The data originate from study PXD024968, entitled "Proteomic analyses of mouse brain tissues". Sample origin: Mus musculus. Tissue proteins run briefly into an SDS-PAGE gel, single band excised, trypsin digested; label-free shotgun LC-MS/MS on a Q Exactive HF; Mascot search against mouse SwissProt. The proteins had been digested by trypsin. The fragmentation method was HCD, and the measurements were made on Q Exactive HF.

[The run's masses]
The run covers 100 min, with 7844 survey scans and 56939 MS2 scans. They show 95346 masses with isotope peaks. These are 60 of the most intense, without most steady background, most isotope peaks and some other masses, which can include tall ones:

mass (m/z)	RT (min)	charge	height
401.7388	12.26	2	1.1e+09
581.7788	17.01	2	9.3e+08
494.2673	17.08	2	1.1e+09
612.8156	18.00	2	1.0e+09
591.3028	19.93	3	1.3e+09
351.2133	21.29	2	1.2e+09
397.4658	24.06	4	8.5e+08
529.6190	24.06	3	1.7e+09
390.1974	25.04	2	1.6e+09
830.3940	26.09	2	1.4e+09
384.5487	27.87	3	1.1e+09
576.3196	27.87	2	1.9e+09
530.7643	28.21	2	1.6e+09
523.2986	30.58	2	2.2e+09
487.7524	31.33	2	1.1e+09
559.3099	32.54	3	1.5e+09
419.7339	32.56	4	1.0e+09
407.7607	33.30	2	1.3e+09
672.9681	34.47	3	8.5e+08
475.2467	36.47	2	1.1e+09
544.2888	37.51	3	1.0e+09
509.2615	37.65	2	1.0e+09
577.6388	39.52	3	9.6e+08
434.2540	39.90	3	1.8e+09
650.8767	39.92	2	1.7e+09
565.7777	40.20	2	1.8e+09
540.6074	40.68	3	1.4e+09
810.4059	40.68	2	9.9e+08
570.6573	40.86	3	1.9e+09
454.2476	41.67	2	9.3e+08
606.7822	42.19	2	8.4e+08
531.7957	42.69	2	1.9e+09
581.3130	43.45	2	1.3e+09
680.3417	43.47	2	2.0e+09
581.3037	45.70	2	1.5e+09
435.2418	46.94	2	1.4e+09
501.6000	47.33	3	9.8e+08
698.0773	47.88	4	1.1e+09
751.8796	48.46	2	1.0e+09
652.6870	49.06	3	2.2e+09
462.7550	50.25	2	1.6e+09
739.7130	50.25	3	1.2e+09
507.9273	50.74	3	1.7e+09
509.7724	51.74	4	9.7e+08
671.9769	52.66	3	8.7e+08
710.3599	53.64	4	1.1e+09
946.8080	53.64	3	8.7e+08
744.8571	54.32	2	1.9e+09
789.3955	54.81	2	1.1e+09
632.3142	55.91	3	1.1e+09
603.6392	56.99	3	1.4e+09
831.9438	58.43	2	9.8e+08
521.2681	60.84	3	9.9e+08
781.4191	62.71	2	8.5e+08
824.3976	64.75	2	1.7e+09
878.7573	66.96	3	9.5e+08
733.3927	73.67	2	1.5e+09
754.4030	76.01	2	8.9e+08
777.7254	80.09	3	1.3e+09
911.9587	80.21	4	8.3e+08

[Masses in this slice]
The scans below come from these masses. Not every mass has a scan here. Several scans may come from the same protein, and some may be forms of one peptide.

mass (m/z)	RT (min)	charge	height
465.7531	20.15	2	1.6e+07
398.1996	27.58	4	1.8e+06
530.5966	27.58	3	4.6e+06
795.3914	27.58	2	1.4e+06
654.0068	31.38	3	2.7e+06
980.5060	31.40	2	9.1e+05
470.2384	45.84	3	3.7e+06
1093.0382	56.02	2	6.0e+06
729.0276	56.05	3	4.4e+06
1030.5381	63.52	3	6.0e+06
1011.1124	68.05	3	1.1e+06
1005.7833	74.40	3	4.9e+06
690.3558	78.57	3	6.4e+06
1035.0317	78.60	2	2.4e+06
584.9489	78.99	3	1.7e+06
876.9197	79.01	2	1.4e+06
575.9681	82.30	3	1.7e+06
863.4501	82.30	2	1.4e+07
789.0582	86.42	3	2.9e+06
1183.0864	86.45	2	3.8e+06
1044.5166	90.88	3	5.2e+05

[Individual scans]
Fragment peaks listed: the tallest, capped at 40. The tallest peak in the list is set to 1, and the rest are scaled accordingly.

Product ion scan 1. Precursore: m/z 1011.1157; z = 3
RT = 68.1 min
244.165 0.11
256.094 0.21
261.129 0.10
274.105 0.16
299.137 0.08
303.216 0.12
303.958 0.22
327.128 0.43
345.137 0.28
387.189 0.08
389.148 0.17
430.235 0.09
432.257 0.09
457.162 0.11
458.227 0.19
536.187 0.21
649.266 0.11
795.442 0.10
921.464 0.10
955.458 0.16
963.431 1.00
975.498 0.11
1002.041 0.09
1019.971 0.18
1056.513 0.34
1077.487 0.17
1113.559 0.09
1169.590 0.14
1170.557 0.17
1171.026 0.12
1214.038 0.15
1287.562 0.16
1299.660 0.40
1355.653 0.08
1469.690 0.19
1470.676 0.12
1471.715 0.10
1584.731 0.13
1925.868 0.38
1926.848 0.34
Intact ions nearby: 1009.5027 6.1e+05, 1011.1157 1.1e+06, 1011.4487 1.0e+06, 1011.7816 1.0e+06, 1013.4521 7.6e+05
Sequence: ADSAIM(+15.99)SWDIPEDDGGGEITC(+57.02)YSIEKR
Posterior probability: 0.99
Source protein: Titin (Ttn, A2ASS6)
Fragment assignments: 303.22 -> y2 | 432.26 -> y3 | 795.44 -> y6 | 955.46 -> y7 | 1056.51 -> y8 | 1169.59 -> y9 | 1355.65 -> y11 | 1469.69 -> y13 | 1584.73 -> y14 | 1925.87 -> y17 | 963.43 -> y17 2+ | 1019.97 -> y18 2+ | 1077.49 -> y19 2+ | 1214.04 -> y21 2+ | 1287.56 -> y22 2+ | 274.11 -> b3 | 345.14 -> b4 | 458.23 -> b5 | 256.09 -> b3-H2O | 327.13 -> b4-H2O | 261.13 -> internal-IM(+15.99) | 387.19 -> internal-DSAI | 389.15 -> internal-SWD

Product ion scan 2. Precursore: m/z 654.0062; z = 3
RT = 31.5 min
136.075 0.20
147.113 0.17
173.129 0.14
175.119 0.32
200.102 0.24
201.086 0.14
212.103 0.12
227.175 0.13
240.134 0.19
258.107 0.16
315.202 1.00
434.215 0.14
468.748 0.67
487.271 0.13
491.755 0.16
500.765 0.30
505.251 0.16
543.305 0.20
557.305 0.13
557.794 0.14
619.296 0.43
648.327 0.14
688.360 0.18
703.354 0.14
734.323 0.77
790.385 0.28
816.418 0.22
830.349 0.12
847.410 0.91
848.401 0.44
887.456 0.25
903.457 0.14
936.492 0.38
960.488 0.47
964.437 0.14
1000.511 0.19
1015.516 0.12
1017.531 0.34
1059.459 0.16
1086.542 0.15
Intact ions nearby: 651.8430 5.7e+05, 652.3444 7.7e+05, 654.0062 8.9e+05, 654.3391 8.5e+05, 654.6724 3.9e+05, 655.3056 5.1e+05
Sequence: KEHGGKYTVILDNAVC(+57.02)R
Posterior probability: 0.90
Source protein: Titin (Ttn, A2ASS6)
Fragment assignments: 175.12 -> y1 | 434.22 -> y3 | 505.25 -> y4 | 619.30 -> y5 | 734.32 -> y6 | 847.41 -> y7 | 960.49 -> y8 | 1000.51 -> b9 | 500.77 -> b9 2+ | 557.31 -> b10 2+ | 240.13 -> b2-H2O | 491.76 -> b9-H2O 2+ | 648.33 -> p-NH3 3+ | 227.18 -> internal-IL | 136.08 -> immonium Y

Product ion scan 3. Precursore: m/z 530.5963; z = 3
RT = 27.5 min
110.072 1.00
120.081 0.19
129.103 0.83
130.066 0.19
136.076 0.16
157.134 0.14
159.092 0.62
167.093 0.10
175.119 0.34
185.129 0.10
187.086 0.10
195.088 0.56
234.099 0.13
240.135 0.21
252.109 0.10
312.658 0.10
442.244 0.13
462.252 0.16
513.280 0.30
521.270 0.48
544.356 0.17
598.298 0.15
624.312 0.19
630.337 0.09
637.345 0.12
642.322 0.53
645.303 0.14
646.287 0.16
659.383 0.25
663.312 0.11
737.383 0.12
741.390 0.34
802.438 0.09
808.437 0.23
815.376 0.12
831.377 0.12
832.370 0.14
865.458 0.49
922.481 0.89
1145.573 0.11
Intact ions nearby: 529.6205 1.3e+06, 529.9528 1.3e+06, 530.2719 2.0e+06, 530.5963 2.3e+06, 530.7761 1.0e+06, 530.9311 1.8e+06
Sequence: QKGSDFWVEAGHTK
Posterior probability: 0.90
Source protein: Titin (Ttn, A2ASS6)
Fragment assignments: 442.24 -> y4 | 513.28 -> y5 | 642.32 -> y6 | 741.39 -> y7 | 663.31 -> b6 | 129.10 -> y1-H2O | 624.31 -> y6-H2O | 312.66 -> y6-H2O 2+ | 240.14 -> b2-NH3 | 645.30 -> b6-H2O | 646.29 -> b6-NH3 | 831.38 -> b7-H2O | 832.37 -> b7-NH3 | 167.09 -> internal-GH-CO | 195.09 -> internal-GH | 110.07 -> immonium H | 120.08 -> immonium F | 159.09 -> immonium W

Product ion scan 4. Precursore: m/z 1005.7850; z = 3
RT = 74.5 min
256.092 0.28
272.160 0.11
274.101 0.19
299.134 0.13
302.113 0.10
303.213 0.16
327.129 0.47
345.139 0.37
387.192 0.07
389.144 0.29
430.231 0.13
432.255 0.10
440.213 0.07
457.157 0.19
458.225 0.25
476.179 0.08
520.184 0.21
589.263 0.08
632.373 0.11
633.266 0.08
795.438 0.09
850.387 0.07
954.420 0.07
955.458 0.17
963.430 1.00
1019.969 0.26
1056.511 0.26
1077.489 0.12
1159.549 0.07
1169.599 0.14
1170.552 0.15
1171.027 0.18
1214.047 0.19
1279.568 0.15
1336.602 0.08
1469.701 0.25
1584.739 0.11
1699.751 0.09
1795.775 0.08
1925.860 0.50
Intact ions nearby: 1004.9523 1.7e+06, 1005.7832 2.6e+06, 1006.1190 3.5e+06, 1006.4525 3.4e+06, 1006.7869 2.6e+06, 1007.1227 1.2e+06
Relative to scan 1, the neutral mass is about 15.99 Da lighter. The peaks in common include scan 1's y9, y13, y14, y17, y17 2+, y18 2+, y19 2+ and y21 2+. Moved by the same mass, divided by the ion's charge: scan 1's y22 2+ to 1279.57.
Sequence: ADSAIMSWDIPEDDGGGEITC(+57.02)YSIEKR
Posterior probability: 0.99
Source protein: Titin (Ttn, A2ASS6)
Fragment assignments: 303.21 -> y2 | 432.26 -> y3 | 632.37 -> y5 | 795.44 -> y6 | 955.46 -> y7 | 1056.51 -> y8 | 1169.60 -> y9 | 1469.70 -> y13 | 1584.74 -> y14 | 1699.75 -> y15 | 850.39 -> y15 2+ | 1925.86 -> y17 | 963.43 -> y17 2+ | 1019.97 -> y18 2+ | 1077.49 -> y19 2+ | 1214.05 -> y21 2+ | 1279.57 -> y22 2+ | 274.10 -> b3 | 345.14 -> b4 | 458.23 -> b5 | 589.26 -> b6 | 954.42 -> y17-H2O 2+ | 256.09 -> b3-H2O | 327.13 -> b4-H2O | 440.21 -> b5-H2O | 430.23 -> a5 | 272.16 -> internal-SAI | 302.11 -> internal-WD | 389.14 -> internal-SWD | 457.16 -> internal-PEDD | 520.18 -> internal-MSWD

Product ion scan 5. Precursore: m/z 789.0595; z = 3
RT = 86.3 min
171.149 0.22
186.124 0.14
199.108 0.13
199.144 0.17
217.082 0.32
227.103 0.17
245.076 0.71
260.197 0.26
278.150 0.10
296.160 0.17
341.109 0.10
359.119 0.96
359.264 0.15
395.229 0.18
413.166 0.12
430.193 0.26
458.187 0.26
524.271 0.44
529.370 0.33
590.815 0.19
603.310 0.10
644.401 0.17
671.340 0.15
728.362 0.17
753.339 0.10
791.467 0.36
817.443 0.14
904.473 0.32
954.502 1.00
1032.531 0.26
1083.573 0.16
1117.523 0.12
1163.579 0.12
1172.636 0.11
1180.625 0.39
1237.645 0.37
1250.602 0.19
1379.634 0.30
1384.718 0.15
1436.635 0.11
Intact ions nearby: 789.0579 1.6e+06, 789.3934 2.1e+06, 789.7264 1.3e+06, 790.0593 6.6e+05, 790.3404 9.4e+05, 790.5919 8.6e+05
Sequence: DENVPPTVEFGPEYFDGLVIK
Posterior probability: 0.99
Source protein: Titin (Ttn, A2ASS6)
Fragment assignments: 260.20 -> y2 | 359.26 -> y3 | 529.37 -> y5 | 644.40 -> y6 | 791.47 -> y7 | 1083.57 -> y9 | 1180.63 -> y10 | 590.82 -> y10 2+ | 1237.65 -> y11 | 1384.72 -> y12 | 954.50 -> y17 2+ | 245.08 -> b2 | 359.12 -> b3 | 458.19 -> b4 | 753.34 -> b7 | 341.11 -> b3-H2O | 217.08 -> a2 | 430.19 -> a4 | 199.11 -> internal-PT | 227.10 -> internal-PE | 278.15 -> internal-PPT-H2O | 296.16 -> internal-PPT | 395.23 -> internal-VPPT | 524.27 -> internal-PPTVE | 671.34 -> internal-PPTVEF
Likely interfering peptide: VVESMQSTLDAEIR [z=2] - 199.14 -> b2 | 603.31 -> y5 | 817.44 -> y7 | 904.47 -> y8 | 1032.53 -> y9 | 1250.60 -> y11

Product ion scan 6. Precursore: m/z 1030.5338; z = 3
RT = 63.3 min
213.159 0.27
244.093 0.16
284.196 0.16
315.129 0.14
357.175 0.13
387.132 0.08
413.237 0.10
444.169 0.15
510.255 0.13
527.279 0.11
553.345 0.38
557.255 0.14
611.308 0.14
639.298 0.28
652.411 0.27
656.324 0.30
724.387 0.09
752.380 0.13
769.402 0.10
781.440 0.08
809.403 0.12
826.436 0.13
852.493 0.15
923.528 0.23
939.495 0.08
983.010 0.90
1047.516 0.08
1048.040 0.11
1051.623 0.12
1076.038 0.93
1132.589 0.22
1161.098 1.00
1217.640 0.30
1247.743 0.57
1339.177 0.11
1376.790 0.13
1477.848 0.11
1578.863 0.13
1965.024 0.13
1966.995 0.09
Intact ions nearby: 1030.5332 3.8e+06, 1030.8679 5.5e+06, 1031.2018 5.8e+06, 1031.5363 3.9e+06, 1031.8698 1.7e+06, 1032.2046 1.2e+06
Sequence: VLAENEIGIGEPC(+57.02)ETTEPVKAAEVPAPIR
Posterior probability: 0.99
Source protein: Titin (Ttn, A2ASS6)
Fragment assignments: 553.35 -> y5 | 652.41 -> y6 | 852.49 -> y8 | 923.53 -> y9 | 1051.62 -> y10 | 1247.74 -> y12 | 1376.79 -> y13 | 1477.85 -> y14 | 1578.86 -> y15 | 1965.02 -> y18 | 983.01 -> y18 2+ | 1047.52 -> y19 2+ | 1076.04 -> y20 2+ | 1132.59 -> y21 2+ | 1161.10 -> y22 2+ | 1217.64 -> y23 2+ | 1339.18 -> y25 2+ | 213.16 -> b2 | 284.20 -> b3 | 413.24 -> b4 | 527.28 -> b5 | 656.32 -> b6 | 769.40 -> b7 | 826.44 -> b8 | 781.44 -> y15-NH3 2+ | 510.26 -> b5-NH3 | 639.30 -> b6-NH3 | 752.38 -> b7-NH3 | 809.40 -> b8-NH3 | 244.09 -> internal-EN | 315.13 -> internal-AEN | 357.18 -> internal-NEI | 387.13 -> internal-EPC(+57.02) | 444.17 -> internal-AENE

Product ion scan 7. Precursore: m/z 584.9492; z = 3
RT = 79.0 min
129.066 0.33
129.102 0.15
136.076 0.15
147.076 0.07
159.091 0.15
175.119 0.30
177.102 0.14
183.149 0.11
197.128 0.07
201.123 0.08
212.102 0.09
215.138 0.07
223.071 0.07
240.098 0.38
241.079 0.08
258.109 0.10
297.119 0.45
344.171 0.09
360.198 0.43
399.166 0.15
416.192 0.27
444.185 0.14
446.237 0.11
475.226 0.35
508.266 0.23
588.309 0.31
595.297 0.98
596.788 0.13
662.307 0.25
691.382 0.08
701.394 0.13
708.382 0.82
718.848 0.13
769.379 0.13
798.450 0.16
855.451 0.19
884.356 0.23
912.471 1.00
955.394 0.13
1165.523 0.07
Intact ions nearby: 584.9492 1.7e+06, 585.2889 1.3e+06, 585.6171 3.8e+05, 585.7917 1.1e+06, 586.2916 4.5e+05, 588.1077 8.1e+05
Sequence: GSATLMWDAPLLDGGAR plus a sodium ion in place of a proton (+21.982 Da), site not determined
Posterior probability: 0.90
Source protein: Titin (Ttn, A2ASS6)
Fragment assignments: 175.12 -> y1 | 360.20 -> y4 | 475.23 -> y5 | 588.31 -> y6 | 701.39 -> y7 | 798.45 -> y8 | 596.79 -> y11 2+ | 662.31 -> y12 2+ | 718.85 -> y13 2+ | 769.38 -> y14 2+ | 884.36 -> b8 | 955.39 -> b9 | 1165.52 -> b11 | 159.09 -> immonium W

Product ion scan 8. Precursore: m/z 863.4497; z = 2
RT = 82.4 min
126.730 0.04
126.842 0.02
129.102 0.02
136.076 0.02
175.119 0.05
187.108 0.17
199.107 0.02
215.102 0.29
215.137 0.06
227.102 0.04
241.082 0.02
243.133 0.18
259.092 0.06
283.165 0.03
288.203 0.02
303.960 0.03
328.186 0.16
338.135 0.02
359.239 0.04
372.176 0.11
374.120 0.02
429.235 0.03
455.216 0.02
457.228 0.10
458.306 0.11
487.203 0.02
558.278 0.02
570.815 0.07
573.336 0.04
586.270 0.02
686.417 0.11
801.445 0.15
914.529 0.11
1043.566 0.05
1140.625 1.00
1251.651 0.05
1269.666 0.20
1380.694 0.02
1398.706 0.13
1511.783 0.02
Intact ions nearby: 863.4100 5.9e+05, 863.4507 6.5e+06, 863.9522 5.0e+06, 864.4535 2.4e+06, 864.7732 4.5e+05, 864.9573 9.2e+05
Sequence: DVLEEPEIDLDVALR
Posterior probability: 0.99
Source protein: Titin (Ttn, A2ASS6)
Fragment assignments: 175.12 -> y1 | 288.20 -> y2 | 359.24 -> y3 | 458.31 -> y4 | 573.34 -> y5 | 686.42 -> y6 | 801.45 -> y7 | 914.53 -> y8 | 1043.57 -> y9 | 1140.63 -> y10 | 570.82 -> y10 2+ | 1269.67 -> y11 | 1398.71 -> y12 | 1511.78 -> y13 | 215.10 -> b2 | 328.19 -> b3 | 457.23 -> b4 | 586.27 -> b5 | 1251.65 -> y11-H2O | 1380.69 -> y12-H2O | 187.11 -> a2 | 429.24 -> a4 | 558.28 -> a5 | 199.11 -> internal-EP-CO | 215.14 -> internal-LE-CO | 227.10 -> internal-EP | 241.08 -> internal-EE-H2O | 243.13 -> internal-LE | 259.09 -> internal-EE | 372.18 -> internal-LEE | 455.22 -> internal-PEID

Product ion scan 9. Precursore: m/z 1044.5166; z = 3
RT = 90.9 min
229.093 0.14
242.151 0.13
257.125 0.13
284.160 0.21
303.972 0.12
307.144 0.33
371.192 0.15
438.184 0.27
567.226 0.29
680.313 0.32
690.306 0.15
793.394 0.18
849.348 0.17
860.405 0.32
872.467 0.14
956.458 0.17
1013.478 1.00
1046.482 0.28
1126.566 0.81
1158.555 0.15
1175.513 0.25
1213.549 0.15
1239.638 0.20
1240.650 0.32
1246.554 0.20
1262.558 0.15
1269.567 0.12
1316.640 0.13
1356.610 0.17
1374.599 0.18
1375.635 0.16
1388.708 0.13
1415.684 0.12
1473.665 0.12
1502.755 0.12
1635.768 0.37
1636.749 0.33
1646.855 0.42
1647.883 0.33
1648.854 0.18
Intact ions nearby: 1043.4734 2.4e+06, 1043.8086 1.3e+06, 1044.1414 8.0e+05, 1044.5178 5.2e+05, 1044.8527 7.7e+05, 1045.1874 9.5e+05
Sequence: TTVSLEWARPVFDGGM(+15.99)EIIGYIIEMC(+57.02)K
Posterior probability: 0.90
Source protein: Titin (Ttn, A2ASS6)
Fragment assignments: 307.14 -> y2 | 438.18 -> y3 | 567.23 -> y4 | 680.31 -> y5 | 793.39 -> y6 | 956.46 -> y7 | 1013.48 -> y8 | 1126.57 -> y9 | 1239.64 -> y10 | 1415.68 -> y24 2+ | 1502.76 -> b13 | 284.16 -> b3-H2O | 371.19 -> b4-H2O

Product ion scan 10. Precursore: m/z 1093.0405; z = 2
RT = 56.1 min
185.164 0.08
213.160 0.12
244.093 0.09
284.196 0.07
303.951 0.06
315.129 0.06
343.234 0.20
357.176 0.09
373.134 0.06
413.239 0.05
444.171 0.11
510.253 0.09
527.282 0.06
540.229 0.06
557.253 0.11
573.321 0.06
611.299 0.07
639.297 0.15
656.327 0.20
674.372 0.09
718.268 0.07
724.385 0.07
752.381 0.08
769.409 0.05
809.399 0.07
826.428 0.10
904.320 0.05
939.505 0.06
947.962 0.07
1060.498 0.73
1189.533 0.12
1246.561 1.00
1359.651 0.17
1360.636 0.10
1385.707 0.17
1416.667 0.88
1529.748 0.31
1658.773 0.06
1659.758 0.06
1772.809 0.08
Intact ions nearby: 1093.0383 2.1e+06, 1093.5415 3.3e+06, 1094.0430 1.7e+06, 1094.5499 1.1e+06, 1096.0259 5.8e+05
Relative to scan 6, this peptide measures about 904.51 Da lighter. The peaks in common include scan 6's b2, b3, b4, b5, b6, b7 and b8. Moved by the same mass: that scan's y12 to 343.23 (y3 here), y14 to 573.32 (y5 here), y18 to 1060.50 (y9 here).
Sequence: VLAENEIGIGEPC(+57.02)ETTEPVK
Posterior probability: 0.99
Source protein: Titin (Ttn, A2ASS6)
Fragment assignments: 343.23 -> y3 | 573.32 -> y5 | 674.37 -> y6 | 1060.50 -> y9 | 1189.53 -> y10 | 1246.56 -> y11 | 1359.65 -> y12 | 1416.67 -> y13 | 1529.75 -> y14 | 213.16 -> b2 | 284.20 -> b3 | 413.24 -> b4 | 527.28 -> b5 | 656.33 -> b6 | 769.41 -> b7 | 826.43 -> b8 | 939.51 -> b9 | 510.25 -> b5-NH3 | 639.30 -> b6-NH3 | 752.38 -> b7-NH3 | 809.40 -> b8-NH3 | 185.16 -> a2 | 244.09 -> internal-EN | 315.13 -> internal-AEN | 357.18 -> internal-NEI | 373.13 -> internal-ENE | 444.17 -> internal-AENE | 718.27 -> internal-PC(+57.02)ETTE

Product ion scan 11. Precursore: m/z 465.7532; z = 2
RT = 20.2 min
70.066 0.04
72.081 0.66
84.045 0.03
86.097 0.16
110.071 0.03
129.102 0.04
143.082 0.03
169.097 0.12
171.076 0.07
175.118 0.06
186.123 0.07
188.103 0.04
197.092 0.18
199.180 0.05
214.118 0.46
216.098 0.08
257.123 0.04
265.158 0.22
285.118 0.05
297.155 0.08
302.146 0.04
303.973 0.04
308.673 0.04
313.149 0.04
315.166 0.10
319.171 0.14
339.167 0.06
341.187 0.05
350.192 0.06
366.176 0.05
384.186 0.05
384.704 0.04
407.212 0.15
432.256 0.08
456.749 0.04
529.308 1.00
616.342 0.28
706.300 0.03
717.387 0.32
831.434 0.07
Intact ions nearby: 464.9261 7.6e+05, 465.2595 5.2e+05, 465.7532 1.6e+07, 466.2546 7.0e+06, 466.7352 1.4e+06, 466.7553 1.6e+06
Sequence: VNTSPISGR
Posterior probability: 0.99
Source protein: Titin (Ttn, A2ASS6)
Fragment assignments: 175.12 -> y1 | 319.17 -> y3 | 432.26 -> y4 | 529.31 -> y5 | 265.16 -> y5 2+ | 616.34 -> y6 | 308.67 -> y6 2+ | 717.39 -> y7 | 831.43 -> y8 | 214.12 -> b2 | 315.17 -> b3 | 302.15 -> y3-NH3 | 350.19 -> y7-H2O 2+ | 407.21 -> y8-H2O 2+ | 197.09 -> b2-NH3 | 297.16 -> b3-H2O | 384.19 -> b4-H2O | 186.12 -> a2 | 456.75 -> p-H2O 2+ | 188.10 -> internal-NT-CO | 216.10 -> internal-NT | 70.07 -> immonium P | 72.08 -> immonium V | 86.10 -> immonium L/I

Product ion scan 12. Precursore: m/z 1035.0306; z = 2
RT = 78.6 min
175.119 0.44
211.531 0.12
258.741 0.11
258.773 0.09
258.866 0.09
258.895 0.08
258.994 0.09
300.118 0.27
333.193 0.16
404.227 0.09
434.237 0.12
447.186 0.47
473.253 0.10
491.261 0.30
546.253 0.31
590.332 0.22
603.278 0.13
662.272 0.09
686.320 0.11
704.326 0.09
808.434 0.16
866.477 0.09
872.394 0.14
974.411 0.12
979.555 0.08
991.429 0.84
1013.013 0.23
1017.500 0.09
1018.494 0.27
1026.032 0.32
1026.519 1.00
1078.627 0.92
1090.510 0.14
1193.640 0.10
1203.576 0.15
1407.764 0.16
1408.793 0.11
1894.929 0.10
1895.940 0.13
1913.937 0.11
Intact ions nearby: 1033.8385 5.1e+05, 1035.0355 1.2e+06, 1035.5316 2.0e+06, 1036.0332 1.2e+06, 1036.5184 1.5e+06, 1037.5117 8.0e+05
Sequence: RMNMEITDVLGSTSLFVR
Posterior probability: 0.90
Source protein: Titin (Ttn, A2ASS6)
Fragment assignments: 175.12 -> y1 | 866.48 -> y8 | 979.56 -> y9 | 1078.63 -> y10 | 1193.64 -> y11 | 1407.76 -> y13 | 662.27 -> b5 | 991.43 -> b8 | 1090.51 -> b9 | 1203.58 -> b10 | 1894.93 -> b17 | 404.23 -> y3-NH3 | 1895.94 -> y17-NH3 | 974.41 -> b8-NH3 | 1026.03 -> p-H2O 2+ | 1026.52 -> p-NH3 2+

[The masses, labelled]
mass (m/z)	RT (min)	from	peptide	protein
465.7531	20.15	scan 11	VNTSPISGR	Ttn
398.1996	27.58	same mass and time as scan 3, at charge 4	QKGSDFWVEAGHTK	Ttn
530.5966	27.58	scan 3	QKGSDFWVEAGHTK	Ttn
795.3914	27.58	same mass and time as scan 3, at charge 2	QKGSDFWVEAGHTK	Ttn
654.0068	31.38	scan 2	KEHGGKYTVILDNAVC(+57.02)R	Ttn
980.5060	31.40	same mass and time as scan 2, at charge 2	KEHGGKYTVILDNAVC(+57.02)R	Ttn
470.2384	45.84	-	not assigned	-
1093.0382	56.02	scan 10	VLAENEIGIGEPC(+57.02)ETTEPVK	Ttn
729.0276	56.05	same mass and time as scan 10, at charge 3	VLAENEIGIGEPC(+57.02)ETTEPVK	Ttn
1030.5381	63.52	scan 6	VLAENEIGIGEPC(+57.02)ETTEPVKAAEVPAPIR	Ttn
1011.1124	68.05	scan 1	ADSAIM(+15.99)SWDIPEDDGGGEITC(+57.02)YSIEKR	Ttn
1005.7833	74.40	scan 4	ADSAIMSWDIPEDDGGGEITC(+57.02)YSIEKR	Ttn
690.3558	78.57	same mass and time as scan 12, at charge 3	RMNMEITDVLGSTSLFVR	Ttn
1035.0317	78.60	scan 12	RMNMEITDVLGSTSLFVR	Ttn
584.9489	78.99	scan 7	GSATLMWDAPLLDGGAR with a sodium ion in place of a proton (+21.982 Da) (unlocalised)	Ttn
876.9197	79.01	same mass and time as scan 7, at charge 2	GSATLMWDAPLLDGGAR and a sodium ion in place of a proton (+21.982 Da), position not fixed by the fragments	Ttn
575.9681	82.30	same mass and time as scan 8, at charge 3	DVLEEPEIDLDVALR	Ttn
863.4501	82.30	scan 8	DVLEEPEIDLDVALR	Ttn
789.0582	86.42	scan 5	DENVPPTVEFGPEYFDGLVIK	Ttn
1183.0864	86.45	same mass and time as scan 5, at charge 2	DENVPPTVEFGPEYFDGLVIK	Ttn
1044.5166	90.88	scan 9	TTVSLEWARPVFDGGM(+15.99)EIIGYIIEMC(+57.02)K	Ttn

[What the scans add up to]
- Scans 1, 2, 3, 4, 5, 6, 7, 8, 9, 10, 11 and 12: 11 peptides of Titin (Ttn, A2ASS6). These scans cover residues 29053-29067, 29228-29256, 29417-29433, 29460-29486, 29595-29603, 29740-29760, 29791-29808, 30057-30083, 30252-30268 and 30375-30388 of its 35213 residues.